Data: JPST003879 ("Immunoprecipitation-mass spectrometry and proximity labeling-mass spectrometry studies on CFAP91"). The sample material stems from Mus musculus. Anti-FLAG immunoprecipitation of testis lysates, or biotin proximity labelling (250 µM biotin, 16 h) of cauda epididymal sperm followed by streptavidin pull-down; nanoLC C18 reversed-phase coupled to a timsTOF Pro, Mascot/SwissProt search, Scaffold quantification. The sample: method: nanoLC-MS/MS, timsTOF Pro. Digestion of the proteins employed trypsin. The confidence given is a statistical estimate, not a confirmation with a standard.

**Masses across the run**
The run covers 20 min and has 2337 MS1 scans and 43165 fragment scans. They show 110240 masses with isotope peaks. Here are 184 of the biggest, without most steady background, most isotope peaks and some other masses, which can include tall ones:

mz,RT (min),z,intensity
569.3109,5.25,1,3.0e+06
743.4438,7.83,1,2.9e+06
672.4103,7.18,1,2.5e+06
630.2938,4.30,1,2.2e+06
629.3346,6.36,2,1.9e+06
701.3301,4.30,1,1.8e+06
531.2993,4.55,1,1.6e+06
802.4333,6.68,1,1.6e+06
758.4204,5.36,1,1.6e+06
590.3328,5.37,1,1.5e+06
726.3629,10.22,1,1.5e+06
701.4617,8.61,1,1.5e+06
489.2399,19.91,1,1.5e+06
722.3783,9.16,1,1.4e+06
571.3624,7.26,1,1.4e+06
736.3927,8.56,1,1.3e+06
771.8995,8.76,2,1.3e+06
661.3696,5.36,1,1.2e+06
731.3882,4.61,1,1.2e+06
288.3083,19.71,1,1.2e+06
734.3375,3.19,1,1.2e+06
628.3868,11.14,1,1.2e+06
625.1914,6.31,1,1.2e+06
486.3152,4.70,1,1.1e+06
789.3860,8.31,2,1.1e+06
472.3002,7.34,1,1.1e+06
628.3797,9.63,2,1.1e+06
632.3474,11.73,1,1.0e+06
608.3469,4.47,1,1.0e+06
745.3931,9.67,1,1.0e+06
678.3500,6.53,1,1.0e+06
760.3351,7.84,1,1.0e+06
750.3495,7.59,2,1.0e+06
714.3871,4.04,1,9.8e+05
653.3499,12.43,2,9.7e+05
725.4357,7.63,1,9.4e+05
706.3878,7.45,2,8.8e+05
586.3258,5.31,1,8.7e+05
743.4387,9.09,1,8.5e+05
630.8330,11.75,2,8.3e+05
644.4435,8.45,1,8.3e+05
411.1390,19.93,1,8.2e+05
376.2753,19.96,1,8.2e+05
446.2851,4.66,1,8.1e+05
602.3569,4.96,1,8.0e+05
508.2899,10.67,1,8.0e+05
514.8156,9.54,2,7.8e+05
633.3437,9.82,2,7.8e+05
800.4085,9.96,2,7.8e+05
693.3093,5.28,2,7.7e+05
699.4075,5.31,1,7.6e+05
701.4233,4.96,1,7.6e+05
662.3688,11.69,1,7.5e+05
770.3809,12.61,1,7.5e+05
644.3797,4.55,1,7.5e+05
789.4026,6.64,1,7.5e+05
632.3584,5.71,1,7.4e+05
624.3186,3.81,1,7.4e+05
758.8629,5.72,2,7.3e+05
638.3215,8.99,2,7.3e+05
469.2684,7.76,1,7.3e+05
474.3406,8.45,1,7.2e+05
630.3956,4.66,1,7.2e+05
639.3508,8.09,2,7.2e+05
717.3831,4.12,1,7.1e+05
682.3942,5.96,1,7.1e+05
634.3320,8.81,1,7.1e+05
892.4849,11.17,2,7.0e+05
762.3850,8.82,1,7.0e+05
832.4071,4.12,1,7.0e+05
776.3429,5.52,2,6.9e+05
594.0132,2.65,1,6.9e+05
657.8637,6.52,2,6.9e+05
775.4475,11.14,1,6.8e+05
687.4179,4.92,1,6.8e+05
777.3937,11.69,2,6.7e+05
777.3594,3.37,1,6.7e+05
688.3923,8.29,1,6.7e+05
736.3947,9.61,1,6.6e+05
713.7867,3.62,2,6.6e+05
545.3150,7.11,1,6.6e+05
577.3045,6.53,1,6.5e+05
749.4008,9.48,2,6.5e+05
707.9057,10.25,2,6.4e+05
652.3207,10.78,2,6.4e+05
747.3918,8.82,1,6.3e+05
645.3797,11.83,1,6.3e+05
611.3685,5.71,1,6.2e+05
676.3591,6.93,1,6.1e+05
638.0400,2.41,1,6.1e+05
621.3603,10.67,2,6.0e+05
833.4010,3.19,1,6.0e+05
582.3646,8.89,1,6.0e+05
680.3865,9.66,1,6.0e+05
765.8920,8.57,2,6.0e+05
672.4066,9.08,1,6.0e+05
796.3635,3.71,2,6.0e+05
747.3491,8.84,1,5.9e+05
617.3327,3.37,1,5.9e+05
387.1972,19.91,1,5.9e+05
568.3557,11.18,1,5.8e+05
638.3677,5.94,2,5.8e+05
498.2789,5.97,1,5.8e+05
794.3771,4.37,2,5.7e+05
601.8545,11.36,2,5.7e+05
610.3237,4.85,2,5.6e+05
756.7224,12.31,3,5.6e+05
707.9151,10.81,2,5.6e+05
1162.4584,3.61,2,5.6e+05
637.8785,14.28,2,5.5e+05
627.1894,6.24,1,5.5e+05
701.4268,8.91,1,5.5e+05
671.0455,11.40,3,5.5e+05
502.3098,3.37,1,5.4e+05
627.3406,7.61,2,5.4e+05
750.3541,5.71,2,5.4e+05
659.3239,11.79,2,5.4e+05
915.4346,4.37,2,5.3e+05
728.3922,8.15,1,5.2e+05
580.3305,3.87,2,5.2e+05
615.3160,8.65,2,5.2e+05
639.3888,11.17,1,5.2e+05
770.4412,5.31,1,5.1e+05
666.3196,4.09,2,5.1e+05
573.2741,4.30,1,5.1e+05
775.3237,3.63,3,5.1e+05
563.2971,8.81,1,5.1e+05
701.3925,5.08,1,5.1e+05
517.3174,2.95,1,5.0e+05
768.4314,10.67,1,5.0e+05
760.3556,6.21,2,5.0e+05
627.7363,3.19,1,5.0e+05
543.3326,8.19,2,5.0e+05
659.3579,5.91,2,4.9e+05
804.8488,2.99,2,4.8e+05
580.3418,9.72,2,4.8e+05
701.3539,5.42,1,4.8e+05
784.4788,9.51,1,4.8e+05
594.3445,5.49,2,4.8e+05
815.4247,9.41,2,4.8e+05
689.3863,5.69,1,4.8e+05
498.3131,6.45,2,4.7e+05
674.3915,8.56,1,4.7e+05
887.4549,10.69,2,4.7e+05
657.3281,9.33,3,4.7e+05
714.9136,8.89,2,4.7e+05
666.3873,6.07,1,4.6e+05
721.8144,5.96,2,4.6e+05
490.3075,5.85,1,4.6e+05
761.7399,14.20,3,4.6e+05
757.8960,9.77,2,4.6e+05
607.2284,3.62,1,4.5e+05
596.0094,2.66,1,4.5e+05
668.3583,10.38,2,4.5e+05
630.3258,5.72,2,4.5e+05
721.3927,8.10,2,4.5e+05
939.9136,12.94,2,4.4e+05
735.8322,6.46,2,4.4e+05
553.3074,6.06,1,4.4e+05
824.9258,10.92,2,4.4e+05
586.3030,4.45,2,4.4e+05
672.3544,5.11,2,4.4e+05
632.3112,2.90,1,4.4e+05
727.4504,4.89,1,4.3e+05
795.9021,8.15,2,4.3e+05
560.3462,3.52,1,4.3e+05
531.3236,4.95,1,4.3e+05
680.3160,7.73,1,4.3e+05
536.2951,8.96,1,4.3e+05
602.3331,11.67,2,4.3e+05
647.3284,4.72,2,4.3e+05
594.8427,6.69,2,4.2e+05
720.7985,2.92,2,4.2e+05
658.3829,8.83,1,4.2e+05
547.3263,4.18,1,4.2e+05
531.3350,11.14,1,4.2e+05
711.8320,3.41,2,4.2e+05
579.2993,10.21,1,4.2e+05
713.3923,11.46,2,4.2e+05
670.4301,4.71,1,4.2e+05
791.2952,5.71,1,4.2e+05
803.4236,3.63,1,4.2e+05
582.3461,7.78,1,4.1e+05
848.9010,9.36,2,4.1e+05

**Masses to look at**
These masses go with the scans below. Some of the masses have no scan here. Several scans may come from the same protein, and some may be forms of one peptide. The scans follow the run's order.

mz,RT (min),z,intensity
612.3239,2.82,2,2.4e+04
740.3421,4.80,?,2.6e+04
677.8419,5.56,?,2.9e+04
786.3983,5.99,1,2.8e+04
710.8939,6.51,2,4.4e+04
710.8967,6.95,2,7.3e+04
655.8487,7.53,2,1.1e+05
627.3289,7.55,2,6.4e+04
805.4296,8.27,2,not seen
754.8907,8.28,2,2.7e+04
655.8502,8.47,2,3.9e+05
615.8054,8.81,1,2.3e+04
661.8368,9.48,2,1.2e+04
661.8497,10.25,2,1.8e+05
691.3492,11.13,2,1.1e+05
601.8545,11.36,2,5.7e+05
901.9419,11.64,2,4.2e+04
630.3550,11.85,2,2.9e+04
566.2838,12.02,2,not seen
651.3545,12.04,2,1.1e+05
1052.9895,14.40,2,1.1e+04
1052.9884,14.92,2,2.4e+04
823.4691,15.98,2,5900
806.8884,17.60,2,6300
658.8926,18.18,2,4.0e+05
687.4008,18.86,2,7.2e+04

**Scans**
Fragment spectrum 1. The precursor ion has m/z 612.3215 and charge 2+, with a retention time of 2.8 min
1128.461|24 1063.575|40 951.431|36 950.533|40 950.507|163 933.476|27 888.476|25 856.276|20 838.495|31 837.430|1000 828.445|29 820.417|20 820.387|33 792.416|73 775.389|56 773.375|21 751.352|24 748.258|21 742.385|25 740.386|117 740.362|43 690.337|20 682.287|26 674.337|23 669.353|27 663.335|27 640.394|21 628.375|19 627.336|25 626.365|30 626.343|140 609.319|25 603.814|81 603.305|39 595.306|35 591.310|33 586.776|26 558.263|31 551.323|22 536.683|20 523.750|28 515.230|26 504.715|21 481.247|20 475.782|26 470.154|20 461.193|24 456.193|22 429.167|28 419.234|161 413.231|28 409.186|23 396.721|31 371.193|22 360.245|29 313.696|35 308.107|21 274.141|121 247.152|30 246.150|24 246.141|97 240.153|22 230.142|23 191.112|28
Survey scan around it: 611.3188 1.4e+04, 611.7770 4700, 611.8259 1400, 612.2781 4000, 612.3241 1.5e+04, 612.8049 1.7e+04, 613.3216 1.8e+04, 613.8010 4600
Match: C[+57.0215]IIPNH[+57.0215]EKR (confidence 0.35); or C[+57.0215]IIPNHE[+57.0215]KR (confidence 0.10); or C[+57.0215]IIPNHEK[+57.0215]R (confidence 0.05)
Explained peaks, assuming the first: 837.430 = y6; 950.507 = y7; 626.343 = y4; 740.386 = y5; 603.814 = precursor-NH3(2+); 603.305 = precursor-H2O(2+); 933.476 = y7-NH3; 609.319 = y4-NH3; 820.417 = y6-NH3

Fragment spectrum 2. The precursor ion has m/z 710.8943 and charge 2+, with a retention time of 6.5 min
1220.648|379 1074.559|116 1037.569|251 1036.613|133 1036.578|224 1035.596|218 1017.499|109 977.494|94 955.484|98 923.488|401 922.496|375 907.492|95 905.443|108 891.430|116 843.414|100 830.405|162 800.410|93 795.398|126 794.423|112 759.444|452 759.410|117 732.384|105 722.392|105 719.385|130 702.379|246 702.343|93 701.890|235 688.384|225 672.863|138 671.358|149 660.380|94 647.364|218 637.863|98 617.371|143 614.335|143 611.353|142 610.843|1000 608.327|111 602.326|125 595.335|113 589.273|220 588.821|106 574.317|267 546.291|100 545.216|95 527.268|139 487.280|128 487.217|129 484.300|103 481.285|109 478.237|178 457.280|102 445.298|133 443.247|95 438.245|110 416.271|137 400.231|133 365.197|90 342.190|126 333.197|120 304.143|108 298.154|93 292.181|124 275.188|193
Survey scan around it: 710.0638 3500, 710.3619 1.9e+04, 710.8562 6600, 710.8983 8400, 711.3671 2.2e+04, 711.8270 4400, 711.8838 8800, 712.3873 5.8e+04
Match: TVGQLYK[+57.0215]EQLGK (confidence 0.60); or TVGQLYKE[+57.0215]QLGK (confidence 0.10)
Explained peaks, assuming the first: 610.843 = y10(2+); 759.444 = y6; 1220.648 = y10; 922.496 = y7; 574.317 = y5; 702.379 = precursor-NH3(2+); 701.890 = precursor-H2O(2+); 1035.596 = y8; 478.237 = int(YK[+57.0215]E); 602.326 = y10-NH3(2+); 481.285 = b5-H2O; 660.380 = y11(2+)

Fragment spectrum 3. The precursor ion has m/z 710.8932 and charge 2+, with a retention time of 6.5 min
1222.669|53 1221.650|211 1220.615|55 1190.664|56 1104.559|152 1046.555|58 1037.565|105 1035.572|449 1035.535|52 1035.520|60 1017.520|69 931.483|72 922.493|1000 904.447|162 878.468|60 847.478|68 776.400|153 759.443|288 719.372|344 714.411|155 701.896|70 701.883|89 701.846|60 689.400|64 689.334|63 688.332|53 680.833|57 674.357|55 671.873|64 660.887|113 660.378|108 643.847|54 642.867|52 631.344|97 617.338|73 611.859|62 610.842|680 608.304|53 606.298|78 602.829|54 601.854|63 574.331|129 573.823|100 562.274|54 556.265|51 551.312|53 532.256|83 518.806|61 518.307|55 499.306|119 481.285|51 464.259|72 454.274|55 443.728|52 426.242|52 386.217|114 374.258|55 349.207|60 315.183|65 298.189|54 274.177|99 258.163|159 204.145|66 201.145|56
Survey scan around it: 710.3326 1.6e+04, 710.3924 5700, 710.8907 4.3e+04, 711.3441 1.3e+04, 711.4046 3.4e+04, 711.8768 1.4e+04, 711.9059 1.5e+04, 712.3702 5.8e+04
Match: TVGQLYKE[+57.0215]QLGK (confidence 0.35); or TVGQLYK[+57.0215]EQLGK (confidence 0.35)
Explained peaks, assuming the first: 922.493 = y7; 610.842 = y10(2+); 1035.572 = y8; 759.443 = y6; 1104.559 = b9; 660.378 = y11(2+); 573.823 = y9-NH3(2+); 631.344 = y5; 701.883 = precursor-H2O(2+); 481.285 = b5-H2O

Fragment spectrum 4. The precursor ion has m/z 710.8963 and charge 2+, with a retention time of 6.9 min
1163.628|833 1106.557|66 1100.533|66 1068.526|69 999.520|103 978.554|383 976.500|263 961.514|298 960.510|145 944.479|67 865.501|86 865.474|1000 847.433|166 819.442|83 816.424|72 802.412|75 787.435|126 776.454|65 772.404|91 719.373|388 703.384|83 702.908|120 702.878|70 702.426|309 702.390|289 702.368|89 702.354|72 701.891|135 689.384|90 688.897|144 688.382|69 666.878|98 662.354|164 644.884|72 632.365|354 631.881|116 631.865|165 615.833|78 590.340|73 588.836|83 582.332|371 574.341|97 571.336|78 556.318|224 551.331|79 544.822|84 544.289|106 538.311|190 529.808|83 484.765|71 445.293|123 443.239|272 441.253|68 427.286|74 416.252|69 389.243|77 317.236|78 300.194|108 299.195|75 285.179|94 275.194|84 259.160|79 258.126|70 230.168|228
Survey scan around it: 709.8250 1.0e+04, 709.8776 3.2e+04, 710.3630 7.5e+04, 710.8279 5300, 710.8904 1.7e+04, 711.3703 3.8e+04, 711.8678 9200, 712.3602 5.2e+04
Match: [+57.0215]-TVGQLYKEQLGK (confidence 0.85)
Explained peaks: 865.474 = y7; 1163.628 = y10; 719.373 = b6; 978.554 = y8; 582.332 = y10(2+); 702.426 = y6; 702.390 = precursor-NH3(2+); 976.500 = b8; 556.318 = b5; 631.865 = y11(2+); 701.891 = precursor-H2O(2+); 300.194 = y3-NH3; 702.354 = b6-NH3

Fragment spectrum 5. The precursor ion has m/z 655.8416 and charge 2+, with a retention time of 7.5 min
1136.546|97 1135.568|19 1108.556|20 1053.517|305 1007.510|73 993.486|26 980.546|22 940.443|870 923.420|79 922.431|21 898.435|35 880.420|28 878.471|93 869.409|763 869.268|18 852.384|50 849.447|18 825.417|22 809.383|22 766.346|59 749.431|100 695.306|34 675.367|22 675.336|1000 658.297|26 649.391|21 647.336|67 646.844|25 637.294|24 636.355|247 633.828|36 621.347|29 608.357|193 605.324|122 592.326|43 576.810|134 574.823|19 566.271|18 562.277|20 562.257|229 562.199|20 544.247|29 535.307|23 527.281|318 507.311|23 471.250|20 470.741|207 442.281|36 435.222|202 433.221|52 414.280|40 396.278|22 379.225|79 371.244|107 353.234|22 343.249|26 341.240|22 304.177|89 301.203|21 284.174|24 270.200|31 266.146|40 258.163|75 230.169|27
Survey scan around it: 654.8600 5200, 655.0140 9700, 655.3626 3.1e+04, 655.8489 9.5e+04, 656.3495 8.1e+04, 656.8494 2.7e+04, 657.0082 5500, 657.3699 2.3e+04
Match: TGVLAH[+57.0215]LEEER (confidence 0.90)
Explained peaks: 675.336 = y5; 940.443 = y7; 869.409 = y6; 1053.517 = y8; 636.355 = b6; 562.257 = y4; 576.810 = y9(2+); 605.324 = y10(2+); 749.431 = b7; 1136.546 = b10; 878.471 = b8; 923.420 = y7-NH3; 1007.510 = b9; 647.336 = precursor-NH3(2+); 852.384 = y6-NH3; 658.297 = y5-NH3; 646.844 = precursor-H2O(2+); 922.431 = y7-H2O; 1108.556 = a10; 1135.568 = y9-NH3

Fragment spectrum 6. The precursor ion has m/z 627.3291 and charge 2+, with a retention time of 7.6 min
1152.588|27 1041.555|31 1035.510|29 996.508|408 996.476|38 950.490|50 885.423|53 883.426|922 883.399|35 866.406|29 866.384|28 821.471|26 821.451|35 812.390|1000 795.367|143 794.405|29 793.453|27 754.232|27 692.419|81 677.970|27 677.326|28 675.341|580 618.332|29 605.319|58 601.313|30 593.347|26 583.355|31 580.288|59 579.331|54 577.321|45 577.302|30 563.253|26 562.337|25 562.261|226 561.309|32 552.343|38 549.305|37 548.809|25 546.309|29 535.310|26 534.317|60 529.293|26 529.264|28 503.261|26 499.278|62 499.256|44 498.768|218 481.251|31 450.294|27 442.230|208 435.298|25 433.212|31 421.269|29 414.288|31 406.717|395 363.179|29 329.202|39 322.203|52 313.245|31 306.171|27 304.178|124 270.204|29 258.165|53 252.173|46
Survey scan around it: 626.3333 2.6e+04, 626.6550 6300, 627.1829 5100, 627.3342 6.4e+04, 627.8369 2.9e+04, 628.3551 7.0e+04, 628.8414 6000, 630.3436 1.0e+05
Against scan 5, the neutral mass is about 57.02 Da lighter. The peaks in common include scan 5's y5. Shifted by that mass: scan 5's b6 to 579.331, b7 to 692.419, b8 to 821.451, b9 to 950.490, y6 to 812.390.
Match: TGVLAHLEEER (confidence 0.99)
Explained peaks: 812.390 = y6; 883.426 = y7; 675.341 = y5; 996.508 = y8; 498.768 = y8(2+); 795.367 = y6-NH3; 692.419 = b7; 579.331 = b6; 950.490 = b9; 821.451 = b8; 561.309 = b6-H2O; 433.212 = y3; 618.332 = precursor-H2O(2+); 866.406 = y7-NH3; 1152.588 = y10; 793.453 = a8

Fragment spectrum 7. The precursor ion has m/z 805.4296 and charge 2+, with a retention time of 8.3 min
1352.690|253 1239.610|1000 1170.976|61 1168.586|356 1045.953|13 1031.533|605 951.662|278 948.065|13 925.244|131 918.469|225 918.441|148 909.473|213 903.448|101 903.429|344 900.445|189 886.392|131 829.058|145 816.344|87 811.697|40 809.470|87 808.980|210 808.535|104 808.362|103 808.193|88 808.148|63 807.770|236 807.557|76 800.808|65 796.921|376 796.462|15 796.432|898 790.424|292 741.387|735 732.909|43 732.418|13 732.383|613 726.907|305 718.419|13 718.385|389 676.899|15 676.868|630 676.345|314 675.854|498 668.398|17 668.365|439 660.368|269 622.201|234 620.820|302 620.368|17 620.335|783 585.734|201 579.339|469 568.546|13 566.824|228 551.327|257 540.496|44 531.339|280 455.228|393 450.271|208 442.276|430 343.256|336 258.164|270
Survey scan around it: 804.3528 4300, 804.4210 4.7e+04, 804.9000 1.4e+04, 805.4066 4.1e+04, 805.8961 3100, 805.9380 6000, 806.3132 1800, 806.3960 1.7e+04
Relative to scan 5, this peptide measures about 299.18 Da heavier. Moved by the same mass: that scan's y6 to 1168.586 (y9 here), y7 to 1239.610 (y10 here), y8 to 1352.690 (y11 here).
Match: TGVLAHLEEERDLK (confidence 0.99)
Explained peaks: 1239.610 = y10; 796.432 = precursor-H2O(2+); 676.868 = y11(2+); 732.383 = b13(2+); 1031.533 = y8; 796.921 = precursor-NH3(2+); 1168.586 = y9; 660.368 = y5; 1352.690 = y11; 900.445 = y7-H2O; 918.441 = y7

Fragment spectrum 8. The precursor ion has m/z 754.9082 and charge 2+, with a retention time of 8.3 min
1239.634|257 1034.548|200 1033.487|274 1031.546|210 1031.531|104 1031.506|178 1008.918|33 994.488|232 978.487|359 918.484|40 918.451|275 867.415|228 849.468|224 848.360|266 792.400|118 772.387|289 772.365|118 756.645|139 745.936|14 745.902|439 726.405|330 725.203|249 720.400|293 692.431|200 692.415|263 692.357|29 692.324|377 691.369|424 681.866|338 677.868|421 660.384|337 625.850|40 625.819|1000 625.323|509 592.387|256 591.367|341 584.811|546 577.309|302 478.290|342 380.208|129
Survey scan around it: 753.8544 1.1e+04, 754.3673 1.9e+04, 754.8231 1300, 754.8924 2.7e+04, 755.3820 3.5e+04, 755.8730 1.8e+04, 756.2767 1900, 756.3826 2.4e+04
Compared with scan 7, this peptide measures about 101.04 Da lighter. Shared peaks include that scan's y5, y7, y8 and y10. Moved by the same mass, divided by the ion's charge: scan 7's b13(2+) to 681.866 (b12(2+) here).
Match: GVLAHLEEERDLK (confidence 0.99)
Explained peaks: 584.811 = y9(2+); 625.323 = b11(2+); 745.902 = precursor-H2O(2+); 978.487 = b9; 591.367 = b6; 681.866 = b12(2+); 660.384 = y5; 726.405 = y12(2+); 720.400 = b7; 772.387 = y6-NH3; 918.451 = y7; 692.415 = a7; 1239.634 = y10; 849.468 = b8; 1031.531 = y8

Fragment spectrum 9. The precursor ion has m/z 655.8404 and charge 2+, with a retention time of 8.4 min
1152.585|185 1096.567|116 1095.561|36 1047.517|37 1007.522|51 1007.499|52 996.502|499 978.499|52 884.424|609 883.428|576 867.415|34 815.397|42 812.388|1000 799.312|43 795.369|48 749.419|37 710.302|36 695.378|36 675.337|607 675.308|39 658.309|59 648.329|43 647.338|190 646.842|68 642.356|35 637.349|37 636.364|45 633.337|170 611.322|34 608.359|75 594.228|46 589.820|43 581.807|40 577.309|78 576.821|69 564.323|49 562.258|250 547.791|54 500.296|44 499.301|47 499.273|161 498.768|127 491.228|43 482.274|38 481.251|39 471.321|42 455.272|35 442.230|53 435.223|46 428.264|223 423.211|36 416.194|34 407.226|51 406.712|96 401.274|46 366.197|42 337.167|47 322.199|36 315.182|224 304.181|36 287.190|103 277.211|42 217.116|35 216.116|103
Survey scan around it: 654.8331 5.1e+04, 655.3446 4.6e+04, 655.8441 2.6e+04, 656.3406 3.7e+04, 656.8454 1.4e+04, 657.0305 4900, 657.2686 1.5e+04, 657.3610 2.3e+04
Match: [+57.0215]-TGVLAHLEEER (confidence 0.45)
Explained peaks: 812.388 = y6; 884.424 = y7+i; 675.337 = y5; 883.428 = y7; 996.502 = y8; 1152.585 = y10; 499.273 = y8(2+)+i; 498.768 = y8(2+); 646.842 = precursor-H2O(2+); 658.309 = y5-NH3; 978.499 = y8-H2O; 1007.522 = b9; 795.369 = y6-NH3; 749.419 = b7; 1095.561 = y9

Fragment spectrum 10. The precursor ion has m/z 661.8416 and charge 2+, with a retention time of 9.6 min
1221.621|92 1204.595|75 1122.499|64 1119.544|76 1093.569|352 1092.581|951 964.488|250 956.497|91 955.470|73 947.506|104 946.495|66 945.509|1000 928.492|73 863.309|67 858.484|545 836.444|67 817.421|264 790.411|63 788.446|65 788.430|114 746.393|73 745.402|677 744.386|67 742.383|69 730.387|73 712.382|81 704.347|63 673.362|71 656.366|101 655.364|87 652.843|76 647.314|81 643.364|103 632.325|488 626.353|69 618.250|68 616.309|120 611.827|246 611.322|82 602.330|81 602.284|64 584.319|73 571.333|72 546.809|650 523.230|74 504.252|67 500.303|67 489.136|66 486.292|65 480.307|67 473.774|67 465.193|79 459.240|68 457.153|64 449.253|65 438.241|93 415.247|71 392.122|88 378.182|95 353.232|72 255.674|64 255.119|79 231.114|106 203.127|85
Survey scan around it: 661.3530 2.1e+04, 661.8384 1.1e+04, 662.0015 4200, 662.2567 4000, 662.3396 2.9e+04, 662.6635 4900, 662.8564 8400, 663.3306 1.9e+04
Match: TEFSIIH[+57.0215]YAGK (confidence 0.90)
Explained peaks: 945.509 = y8; 1092.581 = y9; 745.402 = y6; 858.484 = y7; 632.325 = y5; 438.241 = y4; 1221.621 = y10; 611.322 = y10(2+); 465.193 = b4; 652.843 = precursor-H2O(2+); 1119.544 = b9; 1204.595 = y10-NH3; 928.492 = y8-NH3; 584.319 = int(IIH[+57.0215]Y); 673.362 = b6-H2O

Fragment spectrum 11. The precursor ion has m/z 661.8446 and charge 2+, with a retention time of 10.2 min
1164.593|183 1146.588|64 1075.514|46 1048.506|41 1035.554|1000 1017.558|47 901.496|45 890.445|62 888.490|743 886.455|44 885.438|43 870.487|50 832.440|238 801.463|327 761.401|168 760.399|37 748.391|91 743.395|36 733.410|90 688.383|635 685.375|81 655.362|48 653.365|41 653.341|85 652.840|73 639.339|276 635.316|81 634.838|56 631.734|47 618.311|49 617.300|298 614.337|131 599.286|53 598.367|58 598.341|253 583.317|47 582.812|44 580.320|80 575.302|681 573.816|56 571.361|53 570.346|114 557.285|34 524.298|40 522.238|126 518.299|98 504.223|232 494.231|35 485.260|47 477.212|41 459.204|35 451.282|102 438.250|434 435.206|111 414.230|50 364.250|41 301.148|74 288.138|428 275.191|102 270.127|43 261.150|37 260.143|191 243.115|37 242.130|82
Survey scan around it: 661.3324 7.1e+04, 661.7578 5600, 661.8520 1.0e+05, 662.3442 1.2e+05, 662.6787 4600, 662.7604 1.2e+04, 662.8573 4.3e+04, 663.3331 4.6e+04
Match: [+57.0215]-TEFSIIHYAGK (confidence 0.85)
Explained peaks: 1035.554 = y9; 888.490 = y8; 575.302 = y5; 688.383 = y6; 801.463 = y7; 617.300 = b5-H2O; 1164.593 = y10; 748.391 = b6; 653.341 = precursor-H2O(2+)+i; 635.316 = b5; 652.840 = precursor-H2O(2+); 1146.588 = y10-H2O; 870.487 = y8-H2O; 1017.558 = y9-H2O; 583.317 = y10(2+)+i; 582.812 = y10(2+); 885.438 = b7; 1048.506 = b8

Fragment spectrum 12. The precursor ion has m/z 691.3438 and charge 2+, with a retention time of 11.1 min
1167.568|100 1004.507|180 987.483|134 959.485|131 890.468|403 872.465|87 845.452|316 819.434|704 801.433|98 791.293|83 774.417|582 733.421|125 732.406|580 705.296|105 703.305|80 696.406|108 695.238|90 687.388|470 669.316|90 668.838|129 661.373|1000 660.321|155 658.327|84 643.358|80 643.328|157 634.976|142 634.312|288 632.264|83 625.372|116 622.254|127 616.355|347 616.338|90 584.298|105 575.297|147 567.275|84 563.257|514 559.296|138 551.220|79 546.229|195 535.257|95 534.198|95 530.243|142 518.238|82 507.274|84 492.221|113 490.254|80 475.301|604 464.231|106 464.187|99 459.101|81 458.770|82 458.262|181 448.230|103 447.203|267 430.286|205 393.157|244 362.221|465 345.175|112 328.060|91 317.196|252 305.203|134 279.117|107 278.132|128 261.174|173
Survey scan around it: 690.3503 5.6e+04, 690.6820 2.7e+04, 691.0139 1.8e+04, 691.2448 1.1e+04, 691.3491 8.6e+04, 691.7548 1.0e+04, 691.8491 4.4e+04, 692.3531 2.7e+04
Match: VDYNASAWLTKN (confidence 0.99)
Explained peaks: 661.373 = y5; 819.434 = y7; 732.406 = y6; 563.257 = b5; 890.468 = y8; 546.229 = b5-NH3; 458.262 = y4-NH3; 1004.507 = y9; 575.297 = y10-H2O(2+); 987.483 = y9-NH3; 345.175 = y3-NH3; 584.298 = y10(2+); 1167.568 = y10; 801.433 = y7-H2O; 872.465 = y8-H2O; 632.264 = b6-H2O; 643.358 = y5-H2O; 703.305 = b7-H2O

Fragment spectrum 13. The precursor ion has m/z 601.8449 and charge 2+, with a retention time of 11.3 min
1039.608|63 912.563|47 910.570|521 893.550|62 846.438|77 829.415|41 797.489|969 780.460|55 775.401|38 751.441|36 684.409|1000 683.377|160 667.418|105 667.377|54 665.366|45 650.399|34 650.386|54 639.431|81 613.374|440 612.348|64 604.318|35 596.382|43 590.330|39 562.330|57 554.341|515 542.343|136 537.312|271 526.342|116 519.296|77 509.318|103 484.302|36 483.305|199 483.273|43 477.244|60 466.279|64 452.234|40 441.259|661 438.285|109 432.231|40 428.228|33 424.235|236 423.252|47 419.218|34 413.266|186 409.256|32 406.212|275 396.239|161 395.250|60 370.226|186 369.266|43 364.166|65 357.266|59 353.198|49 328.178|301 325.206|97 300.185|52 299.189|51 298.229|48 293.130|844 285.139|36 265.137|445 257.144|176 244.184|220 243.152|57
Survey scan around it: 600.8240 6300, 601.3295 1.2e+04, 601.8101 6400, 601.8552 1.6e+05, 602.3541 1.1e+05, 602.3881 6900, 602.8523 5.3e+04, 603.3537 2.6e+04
Match: YEILAANAIPK (confidence 0.99)
Explained peaks: 684.409 = y7; 797.489 = y8; 910.570 = y9; 613.374 = y6; 846.438 = b8; 1039.608 = y10; 893.550 = y9-NH3; 562.330 = a5; 780.460 = y8-NH3; 667.377 = y7-NH3; 829.415 = b8-NH3; 590.330 = b5; 775.401 = b7

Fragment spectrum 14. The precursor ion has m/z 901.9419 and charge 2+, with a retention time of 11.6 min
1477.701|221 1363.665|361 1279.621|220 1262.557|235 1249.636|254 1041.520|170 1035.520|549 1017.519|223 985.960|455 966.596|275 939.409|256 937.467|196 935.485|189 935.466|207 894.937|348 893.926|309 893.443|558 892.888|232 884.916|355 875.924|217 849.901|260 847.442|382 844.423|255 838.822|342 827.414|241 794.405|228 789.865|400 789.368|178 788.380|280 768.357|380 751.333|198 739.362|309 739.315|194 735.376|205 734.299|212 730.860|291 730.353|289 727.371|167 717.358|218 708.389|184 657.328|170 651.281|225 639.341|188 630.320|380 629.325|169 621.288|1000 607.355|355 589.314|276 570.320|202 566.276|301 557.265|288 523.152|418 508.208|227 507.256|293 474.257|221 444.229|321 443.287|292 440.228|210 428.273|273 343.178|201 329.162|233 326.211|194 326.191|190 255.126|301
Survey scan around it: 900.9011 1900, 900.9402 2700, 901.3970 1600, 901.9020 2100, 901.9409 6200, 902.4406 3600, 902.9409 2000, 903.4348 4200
Match: DPLNDNVTSLLNASSDK (confidence 0.80)
Explained peaks: 621.288 = y6; 893.443 = precursor-NH3(2+); 1035.520 = y10; 847.442 = y8; 768.357 = b7; 1363.665 = y13; 739.362 = y14(2+); 730.860 = y14-NH3(2+); 730.353 = y14-H2O(2+); 939.409 = b9-NH3; 844.423 = y16(2+); 651.281 = b6-H2O; 1017.519 = y10-H2O; 1477.701 = y14; 1279.621 = b12-NH3; 751.333 = b7-NH3

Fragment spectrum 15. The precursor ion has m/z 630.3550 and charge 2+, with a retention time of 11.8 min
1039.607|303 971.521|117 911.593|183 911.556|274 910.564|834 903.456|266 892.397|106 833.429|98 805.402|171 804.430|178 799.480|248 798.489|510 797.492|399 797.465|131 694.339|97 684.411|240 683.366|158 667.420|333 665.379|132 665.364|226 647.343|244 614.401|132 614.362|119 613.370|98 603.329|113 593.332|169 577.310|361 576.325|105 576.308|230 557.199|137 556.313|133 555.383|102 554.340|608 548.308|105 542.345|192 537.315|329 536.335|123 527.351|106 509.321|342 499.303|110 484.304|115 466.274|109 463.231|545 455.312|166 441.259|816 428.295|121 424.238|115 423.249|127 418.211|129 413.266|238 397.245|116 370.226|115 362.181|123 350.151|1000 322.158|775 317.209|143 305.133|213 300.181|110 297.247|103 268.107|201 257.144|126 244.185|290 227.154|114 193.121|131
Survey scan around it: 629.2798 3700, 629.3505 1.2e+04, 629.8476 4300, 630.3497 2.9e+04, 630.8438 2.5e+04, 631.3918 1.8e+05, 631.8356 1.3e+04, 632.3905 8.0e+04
Relative to scan 13, the neutral mass is about 57.02 Da heavier. Recurring here: scan 13's y6, y7, y8, y9 and y10. Moved by the same mass: that scan's b5 to 647.343, b8 to 903.456.
Match: [+57.0215]-YEILAANAIPK (confidence 0.80)
Explained peaks: 910.564 = y9; 797.492 = y8; 1039.607 = y10; 903.456 = b8; 647.343 = b5; 684.411 = y7; 576.308 = b4; 548.308 = a4; 613.370 = y6

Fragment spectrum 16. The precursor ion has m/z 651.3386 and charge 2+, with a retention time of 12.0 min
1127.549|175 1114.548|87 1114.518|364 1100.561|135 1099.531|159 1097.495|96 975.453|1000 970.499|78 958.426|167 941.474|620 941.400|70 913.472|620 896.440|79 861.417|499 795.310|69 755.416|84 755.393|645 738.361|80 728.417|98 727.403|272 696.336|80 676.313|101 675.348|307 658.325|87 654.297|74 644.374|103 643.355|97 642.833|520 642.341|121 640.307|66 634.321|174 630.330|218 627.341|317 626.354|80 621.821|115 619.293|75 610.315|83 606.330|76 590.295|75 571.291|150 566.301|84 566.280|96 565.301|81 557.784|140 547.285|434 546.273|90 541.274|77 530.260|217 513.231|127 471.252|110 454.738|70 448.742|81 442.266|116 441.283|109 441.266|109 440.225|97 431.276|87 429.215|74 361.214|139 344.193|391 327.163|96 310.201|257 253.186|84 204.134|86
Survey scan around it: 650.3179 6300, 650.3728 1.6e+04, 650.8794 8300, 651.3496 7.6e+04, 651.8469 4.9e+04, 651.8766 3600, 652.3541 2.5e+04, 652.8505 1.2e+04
Match: [+57.0215]-LRNWQWWR (confidence 0.80)
Explained peaks: 975.453 = y6; 755.393 = b5; 941.474 = b6; 642.833 = precursor-NH3(2+); 861.417 = y5; 547.285 = y3; 1114.518 = y7-NH3; 627.341 = b4; 675.348 = y4; 727.403 = a5; 530.260 = y3-NH3; 1127.549 = b7; 958.426 = y6-NH3; 642.341 = precursor-H2O(2+); 566.280 = y7(2+); 610.315 = b4-NH3; 738.361 = b5-NH3

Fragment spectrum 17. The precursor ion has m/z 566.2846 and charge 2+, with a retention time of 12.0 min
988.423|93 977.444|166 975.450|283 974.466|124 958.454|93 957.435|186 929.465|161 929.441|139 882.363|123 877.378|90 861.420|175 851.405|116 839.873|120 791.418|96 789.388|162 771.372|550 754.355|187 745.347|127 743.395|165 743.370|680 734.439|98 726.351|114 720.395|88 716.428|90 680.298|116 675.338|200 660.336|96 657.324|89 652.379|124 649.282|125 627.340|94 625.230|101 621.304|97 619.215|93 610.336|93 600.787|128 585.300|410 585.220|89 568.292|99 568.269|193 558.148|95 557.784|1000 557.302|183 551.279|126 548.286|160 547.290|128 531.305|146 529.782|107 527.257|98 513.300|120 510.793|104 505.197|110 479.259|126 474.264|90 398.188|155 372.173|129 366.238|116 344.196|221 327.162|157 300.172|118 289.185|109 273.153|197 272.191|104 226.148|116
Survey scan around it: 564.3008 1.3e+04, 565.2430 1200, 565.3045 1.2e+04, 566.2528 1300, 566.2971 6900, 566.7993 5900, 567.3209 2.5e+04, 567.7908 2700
Match: RNWQWWR (confidence 0.99)
Explained peaks: 771.372 = b5; 585.300 = b4; 975.450 = y6; 675.338 = y4; 568.269 = b4-NH3; 754.355 = b5-NH3; 957.435 = b6; 861.420 = y5; 657.324 = y4-H2O

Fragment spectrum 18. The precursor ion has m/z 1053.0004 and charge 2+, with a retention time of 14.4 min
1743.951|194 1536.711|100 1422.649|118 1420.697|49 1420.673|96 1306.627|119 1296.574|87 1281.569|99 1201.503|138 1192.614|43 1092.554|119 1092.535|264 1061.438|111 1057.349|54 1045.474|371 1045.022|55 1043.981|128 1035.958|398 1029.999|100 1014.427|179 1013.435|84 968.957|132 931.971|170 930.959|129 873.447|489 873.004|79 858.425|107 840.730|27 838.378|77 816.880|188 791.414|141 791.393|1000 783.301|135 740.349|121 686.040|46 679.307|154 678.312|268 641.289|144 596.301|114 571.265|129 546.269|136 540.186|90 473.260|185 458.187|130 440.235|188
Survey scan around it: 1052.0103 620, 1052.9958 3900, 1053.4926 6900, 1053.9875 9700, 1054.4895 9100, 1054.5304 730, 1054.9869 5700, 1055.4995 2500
Match: NMDPLNDNVTSLLNASSD[+57.0215]K (confidence 0.35)
Explained peaks: 791.393 = y7; 678.312 = y6; 1201.503 = b11; 783.301 = b7-NH3; 571.265 = b5; 1043.981 = precursor-H2O(2+); 1092.554 = y10; 1296.574 = b12-H2O; 1013.435 = b9; 1420.697 = y13

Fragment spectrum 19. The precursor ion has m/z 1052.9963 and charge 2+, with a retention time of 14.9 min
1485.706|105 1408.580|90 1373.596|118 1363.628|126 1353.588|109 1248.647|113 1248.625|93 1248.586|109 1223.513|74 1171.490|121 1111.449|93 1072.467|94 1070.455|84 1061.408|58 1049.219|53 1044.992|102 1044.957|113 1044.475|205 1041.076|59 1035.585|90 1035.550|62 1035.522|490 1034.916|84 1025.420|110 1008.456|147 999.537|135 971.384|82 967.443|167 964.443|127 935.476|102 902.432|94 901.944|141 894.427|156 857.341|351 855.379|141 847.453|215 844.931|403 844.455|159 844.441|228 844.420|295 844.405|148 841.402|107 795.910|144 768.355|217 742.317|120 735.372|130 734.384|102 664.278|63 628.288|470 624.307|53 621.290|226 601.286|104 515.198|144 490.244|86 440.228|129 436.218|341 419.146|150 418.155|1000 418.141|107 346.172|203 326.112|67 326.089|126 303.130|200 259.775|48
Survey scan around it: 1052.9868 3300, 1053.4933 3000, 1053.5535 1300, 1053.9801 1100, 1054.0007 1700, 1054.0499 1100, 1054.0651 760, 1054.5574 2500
Match: [+57.0215]-NMDPLNDNVTSLLNASSDK (confidence 0.85)
Explained peaks: 1035.522 = y10; 628.288 = b5; 857.341 = b7; 844.420 = y16(2+); 621.290 = y6; 847.453 = y8; 1044.475 = precursor-NH3(2+); 967.443 = y18(2+); 515.198 = b4; 795.910 = y15(2+); 901.944 = y17(2+); 1171.490 = b10; 742.317 = b6; 1248.647 = y12; 1353.588 = b12-H2O; 418.141 = b3; 1070.455 = b9; 971.384 = b8

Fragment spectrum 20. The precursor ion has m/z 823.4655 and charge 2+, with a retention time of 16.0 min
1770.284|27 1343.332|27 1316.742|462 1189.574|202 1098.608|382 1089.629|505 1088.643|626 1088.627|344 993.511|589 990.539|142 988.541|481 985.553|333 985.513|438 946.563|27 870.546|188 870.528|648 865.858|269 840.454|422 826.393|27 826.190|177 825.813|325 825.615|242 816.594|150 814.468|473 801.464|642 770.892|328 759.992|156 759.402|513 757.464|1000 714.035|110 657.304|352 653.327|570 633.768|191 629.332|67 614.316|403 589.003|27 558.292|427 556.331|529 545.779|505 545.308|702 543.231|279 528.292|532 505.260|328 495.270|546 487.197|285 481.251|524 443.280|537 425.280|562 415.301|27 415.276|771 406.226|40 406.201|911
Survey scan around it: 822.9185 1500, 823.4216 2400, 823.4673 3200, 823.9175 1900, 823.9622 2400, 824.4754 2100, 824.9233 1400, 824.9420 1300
Match: SGKLD[+57.0215]AFLVLEQLR (confidence 0.30); or SGK[+57.0215]LDAFLVLEQLR (confidence 0.05); or [+57.0215]-SGKLDAFLVLEQLR (confidence 0.05)
Explained peaks, assuming the first: 757.464 = y6; 545.308 = y4; 1088.643 = y9; 988.541 = b9; 814.468 = precursor-H2O(2+); 558.292 = b5; 870.546 = y7; 629.332 = b6

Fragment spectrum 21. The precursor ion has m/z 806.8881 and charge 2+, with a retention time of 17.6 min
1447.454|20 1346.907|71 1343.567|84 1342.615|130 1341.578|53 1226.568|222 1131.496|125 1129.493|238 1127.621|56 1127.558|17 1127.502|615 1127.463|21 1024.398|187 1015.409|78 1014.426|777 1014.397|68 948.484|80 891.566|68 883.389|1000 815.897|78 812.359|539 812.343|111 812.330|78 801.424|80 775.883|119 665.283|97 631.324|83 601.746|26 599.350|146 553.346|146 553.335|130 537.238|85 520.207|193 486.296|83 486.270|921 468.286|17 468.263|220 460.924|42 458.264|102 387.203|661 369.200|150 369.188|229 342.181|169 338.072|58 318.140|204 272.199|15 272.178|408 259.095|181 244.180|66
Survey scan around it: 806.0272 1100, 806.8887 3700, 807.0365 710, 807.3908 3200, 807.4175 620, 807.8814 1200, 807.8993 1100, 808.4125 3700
Match: [+57.0215]-ITDVIMAFQAMC[+57.0215]R (confidence 0.40); or ITD[+57.0215]VIMAFQAMC[+57.0215]R (confidence 0.25)
Explained peaks, assuming the first: 883.389 = y7; 1014.426 = y8; 1127.502 = y9; 812.359 = y6; 1226.568 = y10; 520.207 = y4-NH3; 599.350 = b5; 665.283 = y5; 537.238 = y4; 801.424 = b7; 948.484 = b8

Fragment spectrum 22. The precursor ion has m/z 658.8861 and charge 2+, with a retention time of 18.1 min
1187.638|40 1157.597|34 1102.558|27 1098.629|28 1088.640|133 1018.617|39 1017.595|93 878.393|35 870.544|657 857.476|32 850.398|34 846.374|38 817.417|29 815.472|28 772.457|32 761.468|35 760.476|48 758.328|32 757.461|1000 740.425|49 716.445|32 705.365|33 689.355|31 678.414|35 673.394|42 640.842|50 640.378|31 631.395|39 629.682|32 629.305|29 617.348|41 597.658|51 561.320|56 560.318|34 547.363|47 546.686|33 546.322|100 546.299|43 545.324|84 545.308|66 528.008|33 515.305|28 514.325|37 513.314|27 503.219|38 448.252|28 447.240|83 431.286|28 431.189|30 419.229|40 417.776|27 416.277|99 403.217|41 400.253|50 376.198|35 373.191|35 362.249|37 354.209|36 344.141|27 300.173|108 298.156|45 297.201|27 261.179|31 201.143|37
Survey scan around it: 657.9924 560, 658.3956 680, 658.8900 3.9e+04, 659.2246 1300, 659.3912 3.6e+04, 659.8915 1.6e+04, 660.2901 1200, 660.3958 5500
Match: LDAFLVLEQLR (confidence 0.99)
Explained peaks: 757.461 = y6; 870.544 = y7; 1088.640 = y9; 1017.595 = y8; 545.308 = y4; 740.425 = y6-NH3; 560.318 = b5; 772.457 = b7; 640.378 = y5-H2O

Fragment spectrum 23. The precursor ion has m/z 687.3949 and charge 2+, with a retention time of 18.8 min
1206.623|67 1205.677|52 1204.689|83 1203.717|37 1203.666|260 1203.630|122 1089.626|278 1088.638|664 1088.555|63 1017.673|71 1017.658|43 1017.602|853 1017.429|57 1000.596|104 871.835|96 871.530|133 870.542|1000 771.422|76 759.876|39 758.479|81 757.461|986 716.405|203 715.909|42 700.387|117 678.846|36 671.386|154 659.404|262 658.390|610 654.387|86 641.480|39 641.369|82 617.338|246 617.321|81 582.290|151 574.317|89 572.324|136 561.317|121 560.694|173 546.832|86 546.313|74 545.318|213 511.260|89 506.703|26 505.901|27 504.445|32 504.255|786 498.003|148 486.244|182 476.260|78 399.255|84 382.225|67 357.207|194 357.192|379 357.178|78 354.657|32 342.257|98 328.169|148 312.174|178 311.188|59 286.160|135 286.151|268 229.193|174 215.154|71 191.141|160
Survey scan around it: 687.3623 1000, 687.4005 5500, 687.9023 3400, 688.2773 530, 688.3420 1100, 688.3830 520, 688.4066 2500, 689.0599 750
Compared with scan 22, this peptide measures about 57.02 Da heavier. Recurring here: scan 22's y6, y7, y8 and y9. Moved by the same mass: that scan's b5 to 617.321.
Match: [+57.0215]-LDAFLVLEQLR (confidence 0.85)
Explained peaks: 870.542 = y7; 757.461 = y6; 1017.602 = y8; 504.255 = b4; 1088.638 = y9; 658.390 = y5; 1203.666 = y10; 716.405 = b6; 486.244 = b4-H2O; 1000.596 = y8-NH3; 641.369 = y5-NH3; 617.321 = b5; 357.178 = b3

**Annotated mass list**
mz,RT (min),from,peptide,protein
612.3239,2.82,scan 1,C[+57.0215]IIPNH[+57.0215]EKR (only a guess),"Myh11 (or a close relative), if the peptide is right"
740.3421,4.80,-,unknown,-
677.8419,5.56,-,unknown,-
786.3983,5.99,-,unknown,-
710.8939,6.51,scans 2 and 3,TVGQLYK[+57.0215]EQLGK (uncertain),"Myh11, if the peptide is right"
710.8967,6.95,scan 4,[+57.0215]-TVGQLYKEQLGK,Myh11
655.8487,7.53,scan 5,TGVLAH[+57.0215]LEEER,Myh11
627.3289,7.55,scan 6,TGVLAHLEEER,Myh11
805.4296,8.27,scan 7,TGVLAHLEEERDLK,Myh11
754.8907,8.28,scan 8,GVLAHLEEERDLK,Myh11 (or a close relative)
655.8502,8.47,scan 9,[+57.0215]-TGVLAHLEEER (only a guess),"Myh11, if the peptide is right"
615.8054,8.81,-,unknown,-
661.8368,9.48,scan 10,TEFSIIH[+57.0215]YAGK,Myh11
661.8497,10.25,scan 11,[+57.0215]-TEFSIIHYAGK,Myh11
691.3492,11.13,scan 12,VDYNASAWLTKN,Myh11
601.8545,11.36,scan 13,YEILAANAIPK,Myh11
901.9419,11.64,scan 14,DPLNDNVTSLLNASSDK (uncertain),"Myh11, if the peptide is right"
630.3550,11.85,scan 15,[+57.0215]-YEILAANAIPK (uncertain),"Myh11, if the peptide is right"
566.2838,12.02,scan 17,RNWQWWR,Myh11 (or a close relative)
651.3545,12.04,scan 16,[+57.0215]-LRNWQWWR (uncertain),"Myh11 (or a close relative), if the peptide is right"
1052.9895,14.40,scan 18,NMDPLNDNVTSLLNASSD[+57.0215]K (only a guess),"Myh11, if the peptide is right"
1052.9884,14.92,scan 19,[+57.0215]-NMDPLNDNVTSLLNASSDK,Myh11
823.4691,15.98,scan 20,SGKLD[+57.0215]AFLVLEQLR (only a guess),"Myh11, if the peptide is right"
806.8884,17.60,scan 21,[+57.0215]-ITDVIMAFQAMC[+57.0215]R (only a guess),"Myh11, if the peptide is right"
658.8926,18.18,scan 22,LDAFLVLEQLR,Myh11
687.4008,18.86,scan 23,[+57.0215]-LDAFLVLEQLR,Myh11

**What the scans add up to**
- Scans 4, 5, 6, 7, 8, 10, 11, 12, 13, 17, 19, 22 and 23: 10 peptides of Myosin-11 (Myh11, O08638). These scans cover residues 573-613, 652-663, 690-700, 728-738, 772-785 and 830-836 of its 1972 residues. 2 of the peptides could also come from a close relative. Scans 1, 2, 3, 9, 14, 15, 16, 18, 20 and 21 may belong here too.